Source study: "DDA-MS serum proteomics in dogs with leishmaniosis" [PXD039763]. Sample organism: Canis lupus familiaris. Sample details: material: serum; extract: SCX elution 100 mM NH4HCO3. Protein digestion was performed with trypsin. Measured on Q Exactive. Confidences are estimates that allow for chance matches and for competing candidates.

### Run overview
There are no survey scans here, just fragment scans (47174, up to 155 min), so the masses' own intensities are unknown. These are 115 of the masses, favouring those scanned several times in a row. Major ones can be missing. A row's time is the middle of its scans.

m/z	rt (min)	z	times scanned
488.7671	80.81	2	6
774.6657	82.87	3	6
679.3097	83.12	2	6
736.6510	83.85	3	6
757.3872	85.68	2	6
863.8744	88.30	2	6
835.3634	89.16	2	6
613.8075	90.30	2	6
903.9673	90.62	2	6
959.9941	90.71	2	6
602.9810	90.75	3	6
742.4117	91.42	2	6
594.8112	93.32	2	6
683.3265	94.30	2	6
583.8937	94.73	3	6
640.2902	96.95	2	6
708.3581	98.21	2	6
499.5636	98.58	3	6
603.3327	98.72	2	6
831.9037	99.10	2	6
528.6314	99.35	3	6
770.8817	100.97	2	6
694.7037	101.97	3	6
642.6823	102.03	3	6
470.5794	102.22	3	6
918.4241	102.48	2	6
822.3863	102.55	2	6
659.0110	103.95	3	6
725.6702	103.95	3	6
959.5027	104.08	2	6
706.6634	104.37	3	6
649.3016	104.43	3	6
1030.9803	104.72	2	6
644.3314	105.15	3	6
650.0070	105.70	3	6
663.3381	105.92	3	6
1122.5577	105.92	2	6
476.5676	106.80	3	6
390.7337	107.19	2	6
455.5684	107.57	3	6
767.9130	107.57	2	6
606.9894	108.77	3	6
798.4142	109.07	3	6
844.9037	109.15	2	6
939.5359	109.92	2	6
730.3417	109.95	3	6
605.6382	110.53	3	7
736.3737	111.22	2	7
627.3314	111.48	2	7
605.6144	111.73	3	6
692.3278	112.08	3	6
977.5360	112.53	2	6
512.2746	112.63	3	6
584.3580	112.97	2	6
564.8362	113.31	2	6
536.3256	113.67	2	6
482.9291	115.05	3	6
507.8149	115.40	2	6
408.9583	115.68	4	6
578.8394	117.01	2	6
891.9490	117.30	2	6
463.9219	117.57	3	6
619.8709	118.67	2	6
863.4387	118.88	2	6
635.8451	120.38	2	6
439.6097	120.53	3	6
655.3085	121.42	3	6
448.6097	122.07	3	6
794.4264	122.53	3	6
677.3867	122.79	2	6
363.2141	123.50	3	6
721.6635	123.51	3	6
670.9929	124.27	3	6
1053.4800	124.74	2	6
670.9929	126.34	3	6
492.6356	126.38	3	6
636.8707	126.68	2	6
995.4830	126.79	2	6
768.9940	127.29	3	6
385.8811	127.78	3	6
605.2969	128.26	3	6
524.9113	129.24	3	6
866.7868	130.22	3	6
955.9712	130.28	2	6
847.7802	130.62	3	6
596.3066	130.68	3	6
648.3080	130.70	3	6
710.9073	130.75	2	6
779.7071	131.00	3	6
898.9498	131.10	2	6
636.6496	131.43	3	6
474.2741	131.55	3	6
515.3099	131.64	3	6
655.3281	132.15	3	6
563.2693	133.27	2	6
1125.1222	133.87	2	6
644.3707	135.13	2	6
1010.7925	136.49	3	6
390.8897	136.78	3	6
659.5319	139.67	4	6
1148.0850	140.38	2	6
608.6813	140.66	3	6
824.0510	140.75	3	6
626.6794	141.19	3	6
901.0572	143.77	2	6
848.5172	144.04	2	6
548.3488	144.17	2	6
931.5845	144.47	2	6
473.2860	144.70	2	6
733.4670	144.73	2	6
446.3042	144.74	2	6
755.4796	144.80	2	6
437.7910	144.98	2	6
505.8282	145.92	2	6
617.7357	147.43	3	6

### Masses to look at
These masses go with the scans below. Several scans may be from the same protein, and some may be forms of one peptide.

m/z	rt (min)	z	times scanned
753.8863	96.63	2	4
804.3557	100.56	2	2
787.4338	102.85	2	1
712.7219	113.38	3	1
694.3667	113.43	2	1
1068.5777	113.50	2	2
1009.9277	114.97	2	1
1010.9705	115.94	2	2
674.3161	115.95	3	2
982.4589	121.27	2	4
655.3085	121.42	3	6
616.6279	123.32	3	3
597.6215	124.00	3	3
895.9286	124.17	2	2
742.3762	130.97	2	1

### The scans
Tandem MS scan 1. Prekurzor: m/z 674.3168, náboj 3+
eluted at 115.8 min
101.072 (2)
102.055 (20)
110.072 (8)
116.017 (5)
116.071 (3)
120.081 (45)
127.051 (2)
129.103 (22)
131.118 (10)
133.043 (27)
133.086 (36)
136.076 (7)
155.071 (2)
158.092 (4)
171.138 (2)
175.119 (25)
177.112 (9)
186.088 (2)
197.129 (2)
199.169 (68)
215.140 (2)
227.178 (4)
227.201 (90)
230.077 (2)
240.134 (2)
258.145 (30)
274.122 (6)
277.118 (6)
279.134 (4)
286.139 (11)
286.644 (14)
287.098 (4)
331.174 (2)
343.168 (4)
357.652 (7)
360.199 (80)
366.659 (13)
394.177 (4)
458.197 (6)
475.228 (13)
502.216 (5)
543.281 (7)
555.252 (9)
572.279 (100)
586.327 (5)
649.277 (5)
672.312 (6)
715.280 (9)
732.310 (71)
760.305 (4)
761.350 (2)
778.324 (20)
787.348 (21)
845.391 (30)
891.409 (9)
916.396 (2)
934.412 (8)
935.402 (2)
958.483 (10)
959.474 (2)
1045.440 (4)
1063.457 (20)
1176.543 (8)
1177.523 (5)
Sequence: [Carbamidomethyl]-DLKEEDFELLC[Carbamidomethyl]PDGQR
Match probability: 0.50
Other possibilities: D[Carbamidomethyl]LKEEDFELLC[Carbamidomethyl]PDGQR - 0.20
Too few site-determining ions to place the modification firmly.
Protein: a variant or close relative of Serotransferrin (INHCA, A0A8C0TKF4), if the peptide is right
Fragment annotation, assuming the first:
* 572.279 = y5
* 360.199 = y3
* 732.310 = y6
* 120.081 = Imm-F
* 258.145 = a2
* 845.391 = y7
* 133.043 = Imm-C(cam)
* 175.119 = y1
* 787.348 = b6
* 1063.457 = b8
* 102.055 = Imm-E
* 286.644 = y5^2
* 366.659 = y6^2
* 475.228 = y4
* 286.139 = b2
* 958.483 = y8
* 715.280 = y6-NH3
* 555.252 = y5-NH3
* 934.412 = b7
* 1176.543 = b9
* 543.281 = b4
* 357.652 = y6-H2O^2
* 458.197 = y4-NH3
* 277.118 = int FE
* 274.122 = int LC[Carbamidomethyl]
* 502.216 = int KEED
* 343.168 = y3-NH3
* 394.177 = b6^2
* 158.092 = y1-NH3
* 1045.440 = b8-H2O
* 227.178 = int LL
* 101.072 = Imm-Q
* 186.088 = int GQ

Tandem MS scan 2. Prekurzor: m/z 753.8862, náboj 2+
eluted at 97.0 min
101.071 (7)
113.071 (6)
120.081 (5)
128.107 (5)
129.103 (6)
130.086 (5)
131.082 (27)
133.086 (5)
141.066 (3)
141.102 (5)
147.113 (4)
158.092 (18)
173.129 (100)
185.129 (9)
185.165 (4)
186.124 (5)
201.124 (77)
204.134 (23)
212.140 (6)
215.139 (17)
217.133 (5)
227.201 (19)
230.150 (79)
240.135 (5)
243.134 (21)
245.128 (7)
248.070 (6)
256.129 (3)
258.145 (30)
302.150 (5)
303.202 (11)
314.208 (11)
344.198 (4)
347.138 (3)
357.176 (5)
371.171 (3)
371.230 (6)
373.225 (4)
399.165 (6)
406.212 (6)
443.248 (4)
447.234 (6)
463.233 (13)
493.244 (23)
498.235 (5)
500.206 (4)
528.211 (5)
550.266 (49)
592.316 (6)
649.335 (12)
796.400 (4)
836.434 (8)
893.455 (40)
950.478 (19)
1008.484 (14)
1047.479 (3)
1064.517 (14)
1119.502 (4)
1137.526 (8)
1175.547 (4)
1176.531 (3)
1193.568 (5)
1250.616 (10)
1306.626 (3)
Sequence: unknown

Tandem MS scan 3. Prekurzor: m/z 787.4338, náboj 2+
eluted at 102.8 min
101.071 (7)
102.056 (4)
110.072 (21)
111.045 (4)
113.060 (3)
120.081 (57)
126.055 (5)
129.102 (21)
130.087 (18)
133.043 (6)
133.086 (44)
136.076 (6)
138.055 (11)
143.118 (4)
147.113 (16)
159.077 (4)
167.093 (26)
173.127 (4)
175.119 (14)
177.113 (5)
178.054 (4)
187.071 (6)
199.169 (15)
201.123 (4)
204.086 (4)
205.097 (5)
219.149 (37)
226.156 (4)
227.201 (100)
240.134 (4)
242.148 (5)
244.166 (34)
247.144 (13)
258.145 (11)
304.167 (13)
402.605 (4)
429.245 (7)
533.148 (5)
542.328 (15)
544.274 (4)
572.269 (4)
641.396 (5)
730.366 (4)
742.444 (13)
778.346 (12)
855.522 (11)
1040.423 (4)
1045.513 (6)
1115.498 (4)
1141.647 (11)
Sequence: VFGEGTQLTVLGQPK
Match probability: 0.99
Protein: Ig-like domain-containing protein (A0A8C0PF25)
Fragment annotation:
* 120.081 = Imm-F
* 219.149 = a2
* 244.166 = y2
* 129.102 = y1-H2O
* 130.087 = y1-NH3
* 147.113 = y1
* 542.328 = y5
* 742.444 = y7
* 304.167 = b3
* 247.144 = b2
* 1141.647 = y11
* 855.522 = y8
* 101.071 = Imm-Q
* 429.245 = y4
* 641.396 = y6
* 226.156 = y2-H2O
* 102.056 = Imm-E

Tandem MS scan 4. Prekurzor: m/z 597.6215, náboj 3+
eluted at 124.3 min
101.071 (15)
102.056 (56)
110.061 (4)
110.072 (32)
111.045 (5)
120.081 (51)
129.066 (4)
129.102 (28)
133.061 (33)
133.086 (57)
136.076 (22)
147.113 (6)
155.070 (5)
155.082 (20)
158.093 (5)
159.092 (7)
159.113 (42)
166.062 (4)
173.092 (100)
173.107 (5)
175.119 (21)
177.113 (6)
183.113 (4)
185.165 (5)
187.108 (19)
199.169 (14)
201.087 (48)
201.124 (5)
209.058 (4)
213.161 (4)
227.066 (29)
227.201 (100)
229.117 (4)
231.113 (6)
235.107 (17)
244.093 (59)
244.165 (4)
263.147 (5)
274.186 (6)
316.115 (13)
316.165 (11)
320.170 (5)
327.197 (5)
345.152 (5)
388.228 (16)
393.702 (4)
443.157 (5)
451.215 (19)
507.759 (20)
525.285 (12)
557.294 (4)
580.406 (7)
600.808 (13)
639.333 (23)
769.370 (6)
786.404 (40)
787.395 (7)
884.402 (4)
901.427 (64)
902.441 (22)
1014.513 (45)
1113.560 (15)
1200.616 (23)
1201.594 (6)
Sequence: AEDQFSVIDFNHNVR
Match probability: 0.99
Protein: Inter-alpha-trypsin inhibitor heavy chain 2 (ITIH2, A0A8C0LRI0)
Fragment annotation:
* 173.092 = a2
* 901.427 = y7
* 244.093 = int DQ
* 102.056 = Imm-E
* 120.081 = Imm-F
* 201.087 = b2
* 1014.513 = y8
* 159.113 = int SV-CO
* 786.404 = y6
* 110.072 = Imm-H
* 1200.616 = y10
* 639.333 = y5
* 175.119 = y1
* 507.759 = y8^2
* 451.215 = y7^2
* 187.108 = int SV
* 235.107 = int FS
* 388.228 = y3
* 101.071 = Imm-Q
* 1113.560 = y9
* 600.808 = y10^2
* 316.115 = b3
* 525.285 = y4
* 274.186 = y2
* 769.370 = y6-NH3
* 201.124 = int ID-CO
* 158.093 = y1-NH3
* 263.147 = y4^2
* 185.165 = int VI-CO
* 320.170 = y5^2
* 884.402 = y7-NH3
* 213.161 = int VI
* 393.702 = y6^2
* 557.294 = y9^2
* 229.117 = int ID

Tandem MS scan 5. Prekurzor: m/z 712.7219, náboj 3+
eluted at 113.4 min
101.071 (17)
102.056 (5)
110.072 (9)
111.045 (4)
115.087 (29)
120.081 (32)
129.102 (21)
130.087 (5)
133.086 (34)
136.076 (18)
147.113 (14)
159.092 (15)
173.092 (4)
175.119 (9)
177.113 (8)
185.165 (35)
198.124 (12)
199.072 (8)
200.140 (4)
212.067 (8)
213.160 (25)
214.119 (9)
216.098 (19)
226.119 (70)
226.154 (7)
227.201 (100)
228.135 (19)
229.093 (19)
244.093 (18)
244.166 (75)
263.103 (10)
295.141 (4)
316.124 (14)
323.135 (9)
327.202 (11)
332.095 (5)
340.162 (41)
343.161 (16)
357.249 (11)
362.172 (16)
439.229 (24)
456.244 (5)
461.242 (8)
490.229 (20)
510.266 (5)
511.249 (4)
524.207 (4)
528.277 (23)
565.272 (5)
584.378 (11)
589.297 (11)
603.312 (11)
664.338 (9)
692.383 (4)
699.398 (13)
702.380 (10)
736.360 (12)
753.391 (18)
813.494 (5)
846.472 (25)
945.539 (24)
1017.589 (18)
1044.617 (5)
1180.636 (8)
Sequence: LVNNSPQPQNVVFDVQIPK
Match probability: 0.99
Protein: Inter-alpha-trypsin inhibitor heavy chain 2 (ITIH2, A0A8C0LRI0)
Fragment annotation:
* 244.166 = y2
* 340.162 = int PQN
* 185.165 = a2
* 120.081 = Imm-F
* 213.160 = b2
* 846.472 = y7
* 945.539 = y8
* 439.229 = int PQNV
* 528.277 = b5
* 129.102 = y1-H2O
* 490.229 = int FDVQ
* 753.391 = b7
* 101.071 = Imm-Q
* 362.172 = int VFD
* 343.161 = int DVQ
* 316.124 = int NNS
* 147.113 = y1
* 699.398 = y6
* 736.360 = b7-NH3
* 584.378 = y5
* 327.202 = b3
* 357.249 = y3
* 664.338 = int PQPQNV
* 461.242 = int VVFD
* 226.154 = y2-H2O
* 510.266 = b5-H2O
* 130.087 = y1-NH3
* 565.272 = int PQPQN
* 1044.617 = y9
* 456.244 = int DVQI
* 692.383 = y12^2
* 511.249 = b5-NH3

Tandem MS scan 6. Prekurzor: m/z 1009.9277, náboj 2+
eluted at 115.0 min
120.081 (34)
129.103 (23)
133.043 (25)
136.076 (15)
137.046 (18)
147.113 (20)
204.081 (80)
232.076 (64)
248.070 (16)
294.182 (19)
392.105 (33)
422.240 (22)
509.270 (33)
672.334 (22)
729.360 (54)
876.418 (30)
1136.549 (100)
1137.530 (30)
Sequence: C[Carbamidomethyl]AC[Carbamidomethyl]SFQEPYFGYSGAFK
Match probability: 0.99
Protein: a variant or close relative of Serotransferrin (INHCA, A0A8C0TKF4)
Fragment annotation:
* 1136.549 = y10
* 204.081 = a2
* 232.076 = b2
* 729.360 = y7
* 120.081 = Imm-F
* 392.105 = b3
* 509.270 = y5
* 876.418 = y8
* 133.043 = a1
* 129.103 = y1-H2O
* 672.334 = y6
* 422.240 = y4
* 147.113 = y1
* 294.182 = y2
* 248.070 = int C[Carbamidomethyl]S
* 136.076 = Imm-Y

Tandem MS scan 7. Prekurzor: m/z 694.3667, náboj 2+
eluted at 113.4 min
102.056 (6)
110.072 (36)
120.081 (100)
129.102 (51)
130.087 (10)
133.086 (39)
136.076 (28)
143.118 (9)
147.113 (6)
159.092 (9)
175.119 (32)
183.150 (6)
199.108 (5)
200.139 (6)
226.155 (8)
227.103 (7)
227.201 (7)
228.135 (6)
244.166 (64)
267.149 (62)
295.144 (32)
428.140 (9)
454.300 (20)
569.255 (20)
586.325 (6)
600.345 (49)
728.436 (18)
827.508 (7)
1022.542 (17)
Sequence: FFAPENLDPIPK
Match probability: 0.90
Protein: Inter-alpha-trypsin inhibitor heavy chain 2 (ITIH2, A0A8C0LRI0)
Fragment annotation:
* 120.081 = Imm-F
* 244.166 = y2
* 267.149 = a2
* 129.102 = y1-H2O
* 295.144 = b2
* 569.255 = int PENLD
* 454.300 = y4
* 1022.542 = y9
* 130.087 = y1-NH3
* 226.155 = y2-H2O
* 227.103 = int PE
* 147.113 = y1
* 200.139 = int NL-CO
* 228.135 = int NL
* 102.056 = Imm-E
* 199.108 = int PE-CO

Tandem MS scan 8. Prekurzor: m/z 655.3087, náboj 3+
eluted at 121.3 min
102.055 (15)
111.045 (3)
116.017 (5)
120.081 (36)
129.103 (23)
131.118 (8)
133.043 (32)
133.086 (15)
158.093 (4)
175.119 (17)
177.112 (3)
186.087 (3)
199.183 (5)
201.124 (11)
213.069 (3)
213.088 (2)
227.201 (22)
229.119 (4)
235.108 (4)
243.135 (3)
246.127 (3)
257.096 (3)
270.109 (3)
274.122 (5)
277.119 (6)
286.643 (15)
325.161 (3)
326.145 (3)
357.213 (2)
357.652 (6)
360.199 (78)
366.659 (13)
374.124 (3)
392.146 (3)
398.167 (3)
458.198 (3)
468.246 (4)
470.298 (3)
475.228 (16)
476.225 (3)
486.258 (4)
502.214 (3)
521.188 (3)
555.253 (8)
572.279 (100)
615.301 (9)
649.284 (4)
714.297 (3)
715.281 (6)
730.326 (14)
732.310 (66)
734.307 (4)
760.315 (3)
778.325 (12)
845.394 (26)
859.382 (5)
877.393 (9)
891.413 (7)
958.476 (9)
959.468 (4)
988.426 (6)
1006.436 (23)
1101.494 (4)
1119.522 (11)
Sequence: DLKEEDFELLC[Carbamidomethyl]PDGQR
Match probability: 0.99
Protein: a variant or close relative of Serotransferrin (INHCA, A0A8C0TKF4)
Fragment annotation:
* 572.279 = y5
* 360.199 = y3
* 732.310 = y6
* 120.081 = Imm-F
* 133.043 = Imm-C(cam)
* 845.394 = y7
* 1006.436 = b8
* 175.119 = y1
* 475.228 = y4
* 286.643 = y5^2
* 102.055 = Imm-E
* 730.326 = b6
* 366.659 = y6^2
* 1119.522 = b9
* 201.124 = a2
* 958.476 = y8
* 615.301 = b5
* 877.393 = b7
* 555.253 = y5-NH3
* 357.652 = y6-H2O^2
* 277.119 = int FE
* 715.281 = y6-NH3
* 988.426 = b8-H2O
* 859.382 = b7-H2O
* 274.122 = int LC[Carbamidomethyl]
* 468.246 = b4-H2O
* 486.258 = b4
* 229.119 = b2
* 158.093 = y1-NH3
* 458.198 = y4-NH3
* 502.214 = int KEED
* 246.127 = int LC[Carbamidomethyl]-CO
* 392.146 = int EDF
* 714.297 = y6-H2O
* 186.087 = int GQ
* 398.167 = int PDGQ
* 521.188 = int EEDF
* 243.135 = int EL
* 270.109 = int PDG
* 357.213 = b3
* 213.088 = int PD

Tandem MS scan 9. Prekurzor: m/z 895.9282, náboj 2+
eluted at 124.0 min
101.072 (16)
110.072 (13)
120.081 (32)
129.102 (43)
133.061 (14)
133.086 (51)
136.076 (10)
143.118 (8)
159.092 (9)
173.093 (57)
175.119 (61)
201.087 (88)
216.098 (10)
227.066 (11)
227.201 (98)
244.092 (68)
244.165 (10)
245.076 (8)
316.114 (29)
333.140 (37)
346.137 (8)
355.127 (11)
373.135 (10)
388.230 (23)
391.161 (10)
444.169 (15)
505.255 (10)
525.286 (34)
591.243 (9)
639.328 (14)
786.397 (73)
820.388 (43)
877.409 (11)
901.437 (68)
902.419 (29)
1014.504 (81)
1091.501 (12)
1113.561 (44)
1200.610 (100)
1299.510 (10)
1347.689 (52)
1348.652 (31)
The same neutral mass as scan 4, at another charge and at about the same time. Shared peaks include scan 4's y3, y4, y5, y6, y7, y8, y9 and y10.
Sequence: AEDQFSVIDFNHNVR
Match probability: 0.99
Protein: Inter-alpha-trypsin inhibitor heavy chain 2 (ITIH2, A0A8C0LRI0)
Fragment annotation:
* 1200.610 = y10
* 201.087 = b2
* 1014.504 = y8
* 786.397 = y6
* 244.092 = int DQ
* 901.437 = y7
* 175.119 = y1
* 173.093 = a2
* 1347.689 = y11
* 1113.561 = y9
* 525.286 = y4
* 120.081 = Imm-F
* 316.114 = b3
* 388.230 = y3
* 101.072 = Imm-Q
* 444.169 = b4
* 639.328 = y5
* 110.072 = Imm-H
* 227.066 = int ED-H2O
* 355.127 = int EDQ-H2O
* 373.135 = int EDQ
* 391.161 = int DQF
* 216.098 = int DQ-CO
* 591.243 = b5
* 245.076 = int ED

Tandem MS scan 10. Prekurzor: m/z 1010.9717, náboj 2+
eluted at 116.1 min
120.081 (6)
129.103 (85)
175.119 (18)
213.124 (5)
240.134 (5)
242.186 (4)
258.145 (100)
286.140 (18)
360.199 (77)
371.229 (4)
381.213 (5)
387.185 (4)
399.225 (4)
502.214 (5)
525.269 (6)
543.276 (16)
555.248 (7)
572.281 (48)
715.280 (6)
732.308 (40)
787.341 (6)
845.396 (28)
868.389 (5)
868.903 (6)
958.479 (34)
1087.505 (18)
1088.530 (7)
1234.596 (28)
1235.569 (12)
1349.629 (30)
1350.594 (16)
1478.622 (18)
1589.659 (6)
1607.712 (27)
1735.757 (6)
Compared with scan 8, the neutral mass is about 57.02 Da heavier. Shared peaks include that scan's y1, y3, y5, y6, y7 and y8. Moved by the same mass: that scan's b2 to 286.140, b4 to 543.276, b6 to 787.341.
Sequence: [Carbamidomethyl]-DLKEEDFELLC[Carbamidomethyl]PDGQR
Match probability: 0.60
Other possibilities: D[Carbamidomethyl]LKEEDFELLC[Carbamidomethyl]PDGQR - 0.15
Too few site-determining ions to place the modification firmly.
Protein: a variant or close relative of Serotransferrin (INHCA, A0A8C0TKF4), if the peptide is right
Fragment annotation, assuming the first:
* 258.145 = a2
* 360.199 = y3
* 572.281 = y5
* 732.308 = y6
* 958.479 = y8
* 1349.629 = y11
* 1234.596 = y10
* 845.396 = y7
* 1607.712 = y13
* 1087.505 = y9
* 175.119 = y1
* 286.140 = b2
* 543.276 = b4
* 555.248 = y5-NH3
* 120.081 = Imm-F
* 787.341 = b6
* 525.269 = b4-H2O
* 715.280 = y6-NH3
* 502.214 = int KEED
* 868.389 = y14^2
* 371.229 = int LKE
* 242.186 = int LK
* 387.185 = int KEE

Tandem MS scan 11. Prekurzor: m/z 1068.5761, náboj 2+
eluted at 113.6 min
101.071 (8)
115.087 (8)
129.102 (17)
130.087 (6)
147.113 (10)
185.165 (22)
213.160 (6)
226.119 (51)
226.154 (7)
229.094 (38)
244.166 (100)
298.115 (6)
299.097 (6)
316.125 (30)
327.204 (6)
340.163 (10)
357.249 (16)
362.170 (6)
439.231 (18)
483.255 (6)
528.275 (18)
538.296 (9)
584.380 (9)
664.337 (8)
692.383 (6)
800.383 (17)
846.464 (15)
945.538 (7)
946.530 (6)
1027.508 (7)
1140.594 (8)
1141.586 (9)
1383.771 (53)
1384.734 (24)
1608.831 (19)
Same neutral mass as scan 5, at another charge and at about the same time. Shared peaks include scan 5's b5, y1, y2, y3, y5, y7, y8 and y12^2.
Sequence: LVNNSPQPQNVVFDVQIPK
Match probability: 0.99
Protein: Inter-alpha-trypsin inhibitor heavy chain 2 (ITIH2, A0A8C0LRI0)
Fragment annotation:
* 244.166 = y2
* 1383.771 = y12
* 226.119 = int PQ
* 229.094 = int NN
* 316.125 = int NNS
* 185.165 = a2
* 528.275 = b5
* 439.231 = int PQNV
* 129.102 = y1-H2O
* 357.249 = y3
* 846.464 = y7
* 340.163 = int PQN
* 147.113 = y1
* 584.380 = y5
* 538.296 = int PQNVV
* 664.337 = int PQPQNV
* 101.071 = Imm-Q
* 226.154 = y2-H2O
* 945.538 = y8
* 213.160 = b2
* 130.087 = y1-NH3
* 327.204 = b3
* 298.115 = int NNS-H2O
* 362.170 = int VFD
* 692.383 = y12^2

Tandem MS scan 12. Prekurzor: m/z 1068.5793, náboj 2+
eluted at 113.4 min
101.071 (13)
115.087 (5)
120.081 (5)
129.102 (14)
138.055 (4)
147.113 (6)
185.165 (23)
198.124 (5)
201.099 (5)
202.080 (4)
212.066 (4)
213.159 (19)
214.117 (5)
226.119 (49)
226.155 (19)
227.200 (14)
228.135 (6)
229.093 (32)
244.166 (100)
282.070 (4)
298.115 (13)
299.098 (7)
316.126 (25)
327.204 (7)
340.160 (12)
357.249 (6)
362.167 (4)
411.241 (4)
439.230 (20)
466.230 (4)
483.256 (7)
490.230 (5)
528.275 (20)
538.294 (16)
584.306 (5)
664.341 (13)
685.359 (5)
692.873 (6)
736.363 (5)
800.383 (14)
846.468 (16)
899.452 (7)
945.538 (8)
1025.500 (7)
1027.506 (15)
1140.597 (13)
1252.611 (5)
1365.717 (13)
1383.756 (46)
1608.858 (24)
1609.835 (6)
Same neutral mass as scan 5, at another charge and at about the same time. Recurring here: that scan's b2, b3, b5, y1, y2, y3, y7 and y8.
Sequence: LVNNSPQPQNVVFDVQIPK
Match probability: 0.99
Protein: Inter-alpha-trypsin inhibitor heavy chain 2 (ITIH2, A0A8C0LRI0)
Fragment annotation:
* 244.166 = y2
* 226.119 = int PQ
* 1383.756 = y12
* 229.093 = int NN
* 316.126 = int NNS
* 1608.858 = y14
* 185.165 = a2
* 439.230 = int PQNV
* 528.275 = b5
* 213.159 = b2
* 226.155 = y2-H2O
* 538.294 = int PQNVV
* 846.468 = y7
* 129.102 = y1-H2O
* 664.341 = int PQPQNV
* 298.115 = int NNS-H2O
* 101.071 = Imm-Q
* 340.160 = int PQN
* 945.538 = y8
* 327.204 = b3
* 357.249 = y3
* 147.113 = y1
* 228.135 = int VQ
* 201.099 = int NN-CO
* 120.081 = Imm-F
* 736.363 = b7-NH3
* 490.230 = int FDVQ
* 198.124 = int PQ-CO
* 214.117 = int VN
* 362.167 = int VFD
* 202.080 = int NS

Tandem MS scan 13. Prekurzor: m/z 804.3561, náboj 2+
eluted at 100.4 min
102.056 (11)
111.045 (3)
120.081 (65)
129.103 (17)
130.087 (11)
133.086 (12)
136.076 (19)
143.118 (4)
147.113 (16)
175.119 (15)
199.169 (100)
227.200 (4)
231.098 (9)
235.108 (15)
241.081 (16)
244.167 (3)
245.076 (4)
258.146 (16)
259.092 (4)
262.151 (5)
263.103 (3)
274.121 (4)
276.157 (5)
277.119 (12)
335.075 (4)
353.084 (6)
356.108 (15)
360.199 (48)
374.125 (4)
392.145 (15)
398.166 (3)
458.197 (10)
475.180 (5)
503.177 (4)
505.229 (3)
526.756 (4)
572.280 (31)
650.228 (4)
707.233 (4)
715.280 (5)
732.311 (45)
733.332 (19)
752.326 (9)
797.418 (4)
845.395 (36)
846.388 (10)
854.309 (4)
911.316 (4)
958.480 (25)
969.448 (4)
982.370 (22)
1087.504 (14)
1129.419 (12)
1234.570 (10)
Compared with scan 8, the neutral mass is about 356.21 Da lighter. The peaks in common include scan 8's y1, y3, y5, y6, y7 and y8. Shifted by that mass: scan 8's b5 to 259.092 (b2 here), b6 to 374.125 (b3 here), b8 to 650.228 (b5 here).
Sequence: EEDFELLC[Carbamidomethyl]PDGQR
Match probability: 0.99
Protein: a variant or close relative of Serotransferrin (INHCA, A0A8C0TKF4)
Fragment annotation:
* 120.081 = Imm-F
* 360.199 = y3
* 732.311 = y6
* 845.395 = y7
* 572.280 = y5
* 958.480 = y8
* 241.081 = b2-H2O
* 356.108 = b3-H2O
* 235.108 = int DF-CO
* 392.145 = int EDF
* 175.119 = y1
* 277.119 = int FE
* 102.056 = a1
* 458.197 = y4-NH3
* 231.098 = a2
* 715.280 = y6-NH3
* 503.177 = b4-H2O
* 245.076 = int ED
* 374.125 = b3
* 259.092 = b2
* 274.121 = int LC[Carbamidomethyl]
* 650.228 = b5
* 505.229 = int DFEL
* 398.166 = int PDGQ
* 263.103 = int DF

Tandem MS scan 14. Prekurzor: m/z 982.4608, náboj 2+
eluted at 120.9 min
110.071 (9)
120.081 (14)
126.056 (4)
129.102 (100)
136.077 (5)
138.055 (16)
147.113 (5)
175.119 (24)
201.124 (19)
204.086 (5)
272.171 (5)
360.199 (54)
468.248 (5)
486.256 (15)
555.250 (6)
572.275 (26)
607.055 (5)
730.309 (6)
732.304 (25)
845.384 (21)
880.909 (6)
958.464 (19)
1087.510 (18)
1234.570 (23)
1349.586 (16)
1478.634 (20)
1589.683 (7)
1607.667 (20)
Same neutral mass as scan 8, in a different charge state and at about the same time. Shared peaks include that scan's b4, b6, y1, y3, y5, y6, y7 and y8.
Sequence: DLKEEDFELLC[Carbamidomethyl]PDGQR
Match probability: 0.99
Protein: a variant or close relative of Serotransferrin (INHCA, A0A8C0TKF4)
Fragment annotation:
* 360.199 = y3
* 572.275 = y5
* 732.304 = y6
* 175.119 = y1
* 1234.570 = y10
* 845.384 = y7
* 1478.634 = y12
* 1607.667 = y13
* 958.464 = y8
* 201.124 = a2
* 1087.510 = y9
* 1349.586 = y11
* 486.256 = b4
* 120.081 = Imm-F
* 1589.683 = y13-H2O
* 730.309 = b6
* 555.250 = y5-NH3
* 468.248 = b4-H2O

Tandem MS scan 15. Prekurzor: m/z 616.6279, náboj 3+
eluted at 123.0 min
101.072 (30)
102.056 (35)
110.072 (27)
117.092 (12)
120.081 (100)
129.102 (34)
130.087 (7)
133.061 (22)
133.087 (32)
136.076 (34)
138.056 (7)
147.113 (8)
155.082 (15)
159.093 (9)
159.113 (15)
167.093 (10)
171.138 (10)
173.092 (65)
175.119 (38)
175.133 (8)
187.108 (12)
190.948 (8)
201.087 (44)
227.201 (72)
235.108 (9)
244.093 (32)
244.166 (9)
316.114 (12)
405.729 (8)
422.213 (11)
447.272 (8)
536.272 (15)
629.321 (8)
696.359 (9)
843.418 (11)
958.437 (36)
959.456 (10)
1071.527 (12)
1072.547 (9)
Against scan 4, this peptide measures about 57.02 Da heavier. Shared peaks include scan 4's b2, b3 and y1. Moved by the same mass, divided by the ion's charge: scan 4's y5 to 696.359, y6 to 843.418, y6^2 to 422.213, y7 to 958.437, y8 to 1071.527.
Sequence: AEDQFSVIDFNH[Carbamidomethyl]NVR
Match probability: 0.70
Protein: Inter-alpha-trypsin inhibitor heavy chain 2 (ITIH2, A0A8C0LRI0), if the peptide is right
Fragment annotation:
* 120.081 = Imm-F
* 173.092 = a2
* 201.087 = b2
* 175.119 = y1
* 958.437 = y7
* 102.056 = Imm-E
* 244.093 = int DQ
* 101.072 = Imm-Q
* 110.072 = Imm-H
* 159.113 = int SV-CO
* 536.272 = y8^2
* 1071.527 = y8
* 187.108 = int SV
* 316.114 = b3
* 422.213 = y6^2
* 843.418 = y6
* 696.359 = y5
* 235.108 = int FS
* 629.321 = y10^2

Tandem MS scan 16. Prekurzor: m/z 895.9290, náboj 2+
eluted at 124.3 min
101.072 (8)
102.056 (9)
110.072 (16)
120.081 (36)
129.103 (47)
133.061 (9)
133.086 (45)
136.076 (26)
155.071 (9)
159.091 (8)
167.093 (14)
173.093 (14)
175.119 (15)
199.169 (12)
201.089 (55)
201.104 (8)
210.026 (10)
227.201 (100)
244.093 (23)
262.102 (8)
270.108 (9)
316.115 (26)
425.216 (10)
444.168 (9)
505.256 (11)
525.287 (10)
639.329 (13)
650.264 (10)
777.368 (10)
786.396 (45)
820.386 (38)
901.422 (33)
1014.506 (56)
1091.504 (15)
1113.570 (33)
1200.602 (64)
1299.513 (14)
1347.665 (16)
Same neutral mass as scan 4, in a different charge state and at about the same time. Recurring here: that scan's y1, y4, y5, y6, y7, y8, y9 and y10.
Sequence: AEDQFSVIDFNHNVR
Match probability: 0.99
Protein: Inter-alpha-trypsin inhibitor heavy chain 2 (ITIH2, A0A8C0LRI0)
Fragment annotation:
* 1200.602 = y10
* 1014.506 = y8
* 201.089 = b2
* 786.396 = y6
* 120.081 = Imm-F
* 1113.570 = y9
* 901.422 = y7
* 316.115 = b3
* 244.093 = int DQ
* 1347.665 = y11
* 110.072 = Imm-H
* 175.119 = y1
* 173.093 = a2
* 639.329 = y5
* 525.287 = y4
* 444.168 = b4
* 102.056 = Imm-E
* 101.072 = Imm-Q

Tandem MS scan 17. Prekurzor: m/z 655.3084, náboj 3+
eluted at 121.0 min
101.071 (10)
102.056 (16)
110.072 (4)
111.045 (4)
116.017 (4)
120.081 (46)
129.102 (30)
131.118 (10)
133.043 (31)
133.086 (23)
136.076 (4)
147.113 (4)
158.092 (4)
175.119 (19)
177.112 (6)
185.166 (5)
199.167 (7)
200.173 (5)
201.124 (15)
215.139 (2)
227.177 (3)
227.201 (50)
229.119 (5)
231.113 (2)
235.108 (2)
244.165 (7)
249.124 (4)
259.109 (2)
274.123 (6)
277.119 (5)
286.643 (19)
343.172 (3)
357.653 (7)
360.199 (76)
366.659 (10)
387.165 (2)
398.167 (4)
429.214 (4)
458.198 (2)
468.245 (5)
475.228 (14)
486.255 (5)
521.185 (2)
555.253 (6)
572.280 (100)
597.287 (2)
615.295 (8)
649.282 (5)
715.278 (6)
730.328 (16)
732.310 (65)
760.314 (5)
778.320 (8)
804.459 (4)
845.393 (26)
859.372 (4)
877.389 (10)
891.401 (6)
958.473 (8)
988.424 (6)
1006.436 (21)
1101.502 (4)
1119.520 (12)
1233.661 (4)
The same precursor as scan 8 and at about the same time. Recurring here: scan 8's y3, y4, y5, y5^2, y6, y6^2, y7 and y8.
Sequence: DLKEEDFELLC[Carbamidomethyl]PDGQR
Match probability: 0.99
Protein: a variant or close relative of Serotransferrin (INHCA, A0A8C0TKF4)
Fragment annotation:
* 572.280 = y5
* 360.199 = y3
* 732.310 = y6
* 120.081 = Imm-F
* 133.043 = Imm-C(cam)
* 845.393 = y7
* 1006.436 = b8
* 175.119 = y1
* 286.643 = y5^2
* 102.056 = Imm-E
* 730.328 = b6
* 201.124 = a2
* 475.228 = y4
* 1119.520 = b9
* 366.659 = y6^2
* 101.071 = Imm-Q
* 877.389 = b7
* 958.473 = y8
* 615.295 = b5
* 357.653 = y6-H2O^2
* 274.123 = int LC[Carbamidomethyl]
* 555.253 = y5-NH3
* 715.278 = y6-NH3
* 988.424 = b8-H2O
* 486.255 = b4
* 277.119 = int FE
* 468.245 = b4-H2O
* 229.119 = b2
* 398.167 = int PDGQ
* 158.092 = y1-NH3
* 249.124 = int FE-CO
* 1101.502 = b9-H2O
* 343.172 = y3-NH3
* 227.177 = int LL
* 259.109 = int FE-H2O
* 521.185 = int EEDF
* 597.287 = b5-H2O
* 458.198 = y4-NH3

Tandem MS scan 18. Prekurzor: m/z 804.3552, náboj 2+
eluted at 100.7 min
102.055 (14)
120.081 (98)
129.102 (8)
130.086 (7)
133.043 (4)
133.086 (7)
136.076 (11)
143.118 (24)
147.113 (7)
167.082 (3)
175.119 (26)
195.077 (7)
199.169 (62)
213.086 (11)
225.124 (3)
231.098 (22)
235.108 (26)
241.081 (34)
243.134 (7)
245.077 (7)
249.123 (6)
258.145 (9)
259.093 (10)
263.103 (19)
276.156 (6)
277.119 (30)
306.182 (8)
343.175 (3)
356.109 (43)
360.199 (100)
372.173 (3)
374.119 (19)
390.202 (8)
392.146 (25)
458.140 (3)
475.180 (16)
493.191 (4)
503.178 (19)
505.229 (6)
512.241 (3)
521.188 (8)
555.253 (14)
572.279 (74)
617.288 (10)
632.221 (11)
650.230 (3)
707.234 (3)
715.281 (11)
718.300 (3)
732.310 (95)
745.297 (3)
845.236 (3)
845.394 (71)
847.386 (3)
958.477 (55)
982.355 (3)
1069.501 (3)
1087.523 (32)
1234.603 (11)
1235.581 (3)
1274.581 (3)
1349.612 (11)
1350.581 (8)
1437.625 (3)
Same precursor as scan 13 and at about the same time. Shared peaks include that scan's b3, b5, y1, y3, y5, y6, y7 and y8.
Sequence: EEDFELLC[Carbamidomethyl]PDGQR
Match probability: 0.99
Protein: a variant or close relative of Serotransferrin (INHCA, A0A8C0TKF4)
Fragment annotation:
* 360.199 = y3
* 120.081 = Imm-F
* 732.310 = y6
* 572.279 = y5
* 845.394 = y7
* 958.477 = y8
* 356.109 = b3-H2O
* 241.081 = b2-H2O
* 1087.523 = y9
* 277.119 = int FE
* 175.119 = y1
* 235.108 = int DF-CO
* 392.146 = int EDF
* 231.098 = a2
* 503.178 = b4-H2O
* 374.119 = b3
* 263.103 = int DF
* 555.253 = y5-NH3
* 102.055 = a1
* 213.086 = int PD
* 1349.612 = y11
* 715.281 = y6-NH3
* 632.221 = b5-H2O
* 259.093 = b2
* 521.188 = b4
* 390.202 = int FEL
* 243.134 = int EL
* 245.077 = int ED
* 249.123 = int FE-CO
* 505.229 = int DFEL
* 493.191 = a4
* 133.043 = Imm-C(cam)
* 650.230 = b5
* 1069.501 = y9-H2O
* 745.297 = b6-H2O
* 225.124 = int EL-H2O
* 343.175 = y3-NH3

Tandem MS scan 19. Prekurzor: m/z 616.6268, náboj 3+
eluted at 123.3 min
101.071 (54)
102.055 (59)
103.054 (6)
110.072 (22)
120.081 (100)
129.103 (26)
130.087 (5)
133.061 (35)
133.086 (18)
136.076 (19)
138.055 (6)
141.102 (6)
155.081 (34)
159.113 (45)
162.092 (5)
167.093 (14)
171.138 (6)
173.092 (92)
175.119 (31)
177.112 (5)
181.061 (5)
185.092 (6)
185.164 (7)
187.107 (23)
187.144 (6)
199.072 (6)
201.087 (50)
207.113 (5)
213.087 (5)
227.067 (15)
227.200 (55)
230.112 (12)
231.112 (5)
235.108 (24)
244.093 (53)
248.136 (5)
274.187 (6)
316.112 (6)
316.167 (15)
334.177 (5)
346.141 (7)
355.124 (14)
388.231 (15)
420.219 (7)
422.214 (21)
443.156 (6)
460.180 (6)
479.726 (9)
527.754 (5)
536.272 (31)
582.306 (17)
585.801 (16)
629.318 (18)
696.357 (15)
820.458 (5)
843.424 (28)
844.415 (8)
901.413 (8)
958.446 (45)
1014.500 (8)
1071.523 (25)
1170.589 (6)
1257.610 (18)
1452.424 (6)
Against scan 16, the neutral mass is about 57.02 Da heavier. The peaks in common include scan 16's b2, b3 and y1. Shifted by that mass: scan 16's y4 to 582.306, y5 to 696.357, y6 to 843.424, y7 to 958.446, y8 to 1071.523.
Sequence: AEDQFSVIDFNH[Carbamidomethyl]NVR
Match probability: 0.90
Protein: Inter-alpha-trypsin inhibitor heavy chain 2 (ITIH2, A0A8C0LRI0)
Fragment annotation:
* 120.081 = Imm-F
* 173.092 = a2
* 102.055 = Imm-E
* 101.071 = Imm-Q
* 244.093 = int DQ
* 201.087 = b2
* 159.113 = int SV-CO
* 958.446 = y7
* 536.272 = y8^2
* 175.119 = y1
* 843.424 = y6
* 1071.523 = y8
* 235.108 = int FS
* 187.107 = int SV
* 110.072 = Imm-H
* 422.214 = y6^2
* 629.318 = y10^2
* 1257.610 = y10
* 582.306 = y4
* 585.801 = y9^2
* 388.231 = y3
* 316.167 = int FSV-H2O
* 696.357 = y5
* 479.726 = y7^2
* 1170.589 = y9
* 316.112 = b3
* 274.187 = y2
* 207.113 = int FS-CO
* 334.177 = int FSV
* 527.754 = y8-NH3^2

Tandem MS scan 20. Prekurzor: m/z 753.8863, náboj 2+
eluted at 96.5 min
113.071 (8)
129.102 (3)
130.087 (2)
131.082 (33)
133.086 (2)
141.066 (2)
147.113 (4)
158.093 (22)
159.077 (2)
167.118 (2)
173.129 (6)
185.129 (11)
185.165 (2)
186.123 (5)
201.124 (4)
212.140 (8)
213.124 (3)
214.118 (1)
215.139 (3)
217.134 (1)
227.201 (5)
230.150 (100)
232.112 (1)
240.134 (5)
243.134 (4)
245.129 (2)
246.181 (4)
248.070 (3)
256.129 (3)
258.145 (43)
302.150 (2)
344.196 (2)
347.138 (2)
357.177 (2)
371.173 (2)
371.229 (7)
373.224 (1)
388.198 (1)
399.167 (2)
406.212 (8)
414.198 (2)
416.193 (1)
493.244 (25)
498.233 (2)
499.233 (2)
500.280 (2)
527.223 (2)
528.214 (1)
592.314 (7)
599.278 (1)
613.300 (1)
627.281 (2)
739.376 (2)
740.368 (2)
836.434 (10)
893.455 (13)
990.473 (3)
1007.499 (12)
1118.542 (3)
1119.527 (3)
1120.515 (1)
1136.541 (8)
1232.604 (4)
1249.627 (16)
Sequence: [Carbamidomethyl]-TVLENGPFVSC[Carbamidomethyl]VK
Match probability: 0.85
Protein: Serotransferrin (INHCA, A0A8C0TKF4)
Fragment annotation:
* 230.150 = a2
* 258.145 = b2
* 131.082 = a1
* 493.244 = y4
* 1249.627 = y11
* 893.455 = y8
* 1007.499 = y9
* 836.434 = y7
* 1136.541 = y10
* 406.212 = y3
* 592.314 = y5
* 371.229 = b3
* 240.134 = b2-H2O
* 243.134 = int LE
* 147.113 = y1
* 1232.604 = y11-NH3
* 246.181 = y2
* 248.070 = int SC[Carbamidomethyl]
* 215.139 = int LE-CO
* 129.102 = y1-H2O
* 990.473 = y9-NH3
* 130.087 = y1-NH3
* 347.138 = int VSC[Carbamidomethyl]
* 245.129 = int PF
* 414.198 = int LENG
* 302.150 = int GPF
* 344.196 = int PFV
* 357.177 = int LEN
* 739.376 = y6
* 159.077 = b1
* 217.134 = int PF-CO
* 416.193 = int NGPF

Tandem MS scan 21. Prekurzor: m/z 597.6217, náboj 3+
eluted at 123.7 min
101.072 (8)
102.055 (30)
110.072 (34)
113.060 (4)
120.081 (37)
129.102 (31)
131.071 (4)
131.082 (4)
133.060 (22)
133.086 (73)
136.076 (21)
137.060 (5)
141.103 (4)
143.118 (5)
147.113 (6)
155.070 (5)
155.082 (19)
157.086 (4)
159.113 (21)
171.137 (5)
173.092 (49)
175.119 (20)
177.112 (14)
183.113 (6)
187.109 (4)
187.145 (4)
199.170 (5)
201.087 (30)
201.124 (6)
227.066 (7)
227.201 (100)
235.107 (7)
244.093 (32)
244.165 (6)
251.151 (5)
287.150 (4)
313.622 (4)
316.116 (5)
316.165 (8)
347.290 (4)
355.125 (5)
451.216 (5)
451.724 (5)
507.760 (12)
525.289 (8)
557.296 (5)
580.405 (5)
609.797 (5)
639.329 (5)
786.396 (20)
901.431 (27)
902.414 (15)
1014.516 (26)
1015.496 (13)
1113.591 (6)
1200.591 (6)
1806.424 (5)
Same neutral mass as scan 16, in a different charge state. Recurring here: scan 16's y1, y4, y5, y6, y7, y8, y9 and y10.
Sequence: AEDQFSVIDFNHNVR
Match probability: 0.99
Protein: Inter-alpha-trypsin inhibitor heavy chain 2 (ITIH2, A0A8C0LRI0)
Fragment annotation:
* 173.092 = a2
* 120.081 = Imm-F
* 110.072 = Imm-H
* 201.087 = b2
* 102.055 = Imm-E
* 901.431 = y7
* 1014.516 = y8
* 175.119 = y1
* 786.396 = y6
* 507.760 = y8^2
* 101.072 = Imm-Q
* 525.289 = y4
* 1200.591 = y10
* 1113.591 = y9
* 639.329 = y5
* 557.296 = y9^2
* 316.116 = b3
* 451.216 = y7^2

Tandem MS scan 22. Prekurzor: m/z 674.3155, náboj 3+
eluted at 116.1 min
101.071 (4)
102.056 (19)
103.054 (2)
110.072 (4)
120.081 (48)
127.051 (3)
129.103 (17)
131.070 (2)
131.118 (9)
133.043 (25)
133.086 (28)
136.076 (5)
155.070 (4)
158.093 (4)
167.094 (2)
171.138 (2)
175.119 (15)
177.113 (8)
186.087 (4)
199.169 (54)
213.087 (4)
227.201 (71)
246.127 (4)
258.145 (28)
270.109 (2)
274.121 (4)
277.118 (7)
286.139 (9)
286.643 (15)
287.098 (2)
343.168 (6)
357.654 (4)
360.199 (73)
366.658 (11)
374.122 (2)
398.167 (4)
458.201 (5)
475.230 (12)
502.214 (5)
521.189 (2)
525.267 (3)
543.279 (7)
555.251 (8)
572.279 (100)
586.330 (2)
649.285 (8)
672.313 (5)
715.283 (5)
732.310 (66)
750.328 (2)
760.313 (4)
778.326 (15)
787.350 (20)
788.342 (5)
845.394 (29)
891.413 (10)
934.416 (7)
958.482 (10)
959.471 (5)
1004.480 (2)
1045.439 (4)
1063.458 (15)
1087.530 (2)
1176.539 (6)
Against scan 14, the neutral mass is about 57.02 Da heavier. Recurring here: scan 14's y1, y3, y5, y6, y7, y8 and y9. Shifted by that mass: scan 14's b4 to 543.279.
Sequence: [Carbamidomethyl]-DLKEEDFELLC[Carbamidomethyl]PDGQR
Match probability: 0.55
Other possibilities: D[Carbamidomethyl]LKEEDFELLC[Carbamidomethyl]PDGQR - 0.15
Too few site-determining ions to place the modification firmly.
Protein: a variant or close relative of Serotransferrin (INHCA, A0A8C0TKF4), if the peptide is right
Fragment annotation, assuming the first:
* 572.279 = y5
* 360.199 = y3
* 732.310 = y6
* 120.081 = Imm-F
* 845.394 = y7
* 258.145 = a2
* 133.043 = Imm-C(cam)
* 787.350 = b6
* 102.056 = Imm-E
* 1063.458 = b8
* 286.643 = y5^2
* 175.119 = y1
* 475.230 = y4
* 366.658 = y6^2
* 958.482 = y8
* 286.139 = b2
* 555.251 = y5-NH3
* 934.416 = b7
* 543.279 = b4
* 277.118 = int FE
* 1176.539 = b9
* 715.283 = y6-NH3
* 502.214 = int KEED
* 458.201 = y4-NH3
* 101.071 = Imm-Q
* 357.654 = y6-H2O^2
* 274.121 = int LC[Carbamidomethyl]
* 186.087 = int GQ
* 1045.439 = b8-H2O
* 213.087 = int PD
* 398.167 = int PDGQ
* 246.127 = int LC[Carbamidomethyl]-CO
* 158.093 = y1-NH3
* 525.267 = b4-H2O
* 521.189 = int EEDF
* 270.109 = int PDG
* 1087.530 = y9
* 374.122 = int EED

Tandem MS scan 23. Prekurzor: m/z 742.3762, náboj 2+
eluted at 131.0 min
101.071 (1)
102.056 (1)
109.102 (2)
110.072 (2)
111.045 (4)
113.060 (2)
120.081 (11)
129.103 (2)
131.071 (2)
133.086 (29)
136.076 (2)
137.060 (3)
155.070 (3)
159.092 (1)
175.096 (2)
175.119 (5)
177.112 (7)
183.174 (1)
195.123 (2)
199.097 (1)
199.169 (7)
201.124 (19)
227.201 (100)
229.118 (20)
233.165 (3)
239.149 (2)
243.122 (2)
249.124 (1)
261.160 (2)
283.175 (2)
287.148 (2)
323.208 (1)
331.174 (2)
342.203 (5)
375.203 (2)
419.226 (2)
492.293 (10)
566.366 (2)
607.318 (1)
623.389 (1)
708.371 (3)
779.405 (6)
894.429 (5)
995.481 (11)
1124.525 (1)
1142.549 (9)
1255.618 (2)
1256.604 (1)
Sequence: DLLFTDATDGFLR
Match probability: 0.99
Protein: a variant or close relative of Serotransferrin (INHCA, A0A8C0TKF4)
Fragment annotation:
* 229.118 = b2
* 201.124 = a2
* 995.481 = y9
* 120.081 = Imm-F
* 492.293 = y4
* 1142.549 = y10
* 779.405 = y7
* 894.429 = y8
* 175.119 = y1
* 342.203 = b3
* 708.371 = y6
* 607.318 = y5

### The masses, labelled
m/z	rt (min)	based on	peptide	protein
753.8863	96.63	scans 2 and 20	[Carbamidomethyl]-TVLENGPFVSC[Carbamidomethyl]VK	INHCA
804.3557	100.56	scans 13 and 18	EEDFELLC[Carbamidomethyl]PDGQR	a variant or close relative of INHCA
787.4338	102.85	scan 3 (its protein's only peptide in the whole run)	VFGEGTQLTVLGQPK	Ig-like domain-containing protein (A0A8C0PF25) (rests on one peptide)
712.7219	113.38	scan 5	LVNNSPQPQNVVFDVQIPK	ITIH2
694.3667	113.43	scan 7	FFAPENLDPIPK	ITIH2
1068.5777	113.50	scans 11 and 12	LVNNSPQPQNVVFDVQIPK	ITIH2
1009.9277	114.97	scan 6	C[Carbamidomethyl]AC[Carbamidomethyl]SFQEPYFGYSGAFK	a variant or close relative of INHCA
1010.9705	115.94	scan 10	[Carbamidomethyl]-DLKEEDFELLC[Carbamidomethyl]PDGQR (uncertain)	a variant or close relative of INHCA, if the peptide is right
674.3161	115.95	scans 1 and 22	[Carbamidomethyl]-DLKEEDFELLC[Carbamidomethyl]PDGQR (uncertain)	a variant or close relative of INHCA, if the peptide is right
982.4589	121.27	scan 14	DLKEEDFELLC[Carbamidomethyl]PDGQR	a variant or close relative of INHCA
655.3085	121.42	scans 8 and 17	DLKEEDFELLC[Carbamidomethyl]PDGQR	a variant or close relative of INHCA
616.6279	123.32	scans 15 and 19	AEDQFSVIDFNH[Carbamidomethyl]NVR	ITIH2
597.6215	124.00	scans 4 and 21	AEDQFSVIDFNHNVR	ITIH2
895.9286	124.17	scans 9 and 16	AEDQFSVIDFNHNVR	ITIH2
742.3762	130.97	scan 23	DLLFTDATDGFLR	a variant or close relative of INHCA

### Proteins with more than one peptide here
- Scans 4, 5, 7, 9, 11, 12, 16, 19 and 21: 3 peptides of Inter-alpha-trypsin inhibitor heavy chain 2 (ITIH2, A0A8C0LRI0). These scans cover residues 94-112, 298-309 and 342-356 of its 946 residues. Scan 15 may belong here too.
- Scans 6, 8, 13, 14, 17, 18, 20 and 23: 5 peptides of Serotransferrin (INHCA, A0A8C0TKF4) or of its close relatives. Scans 1, 10 and 22 may belong here too.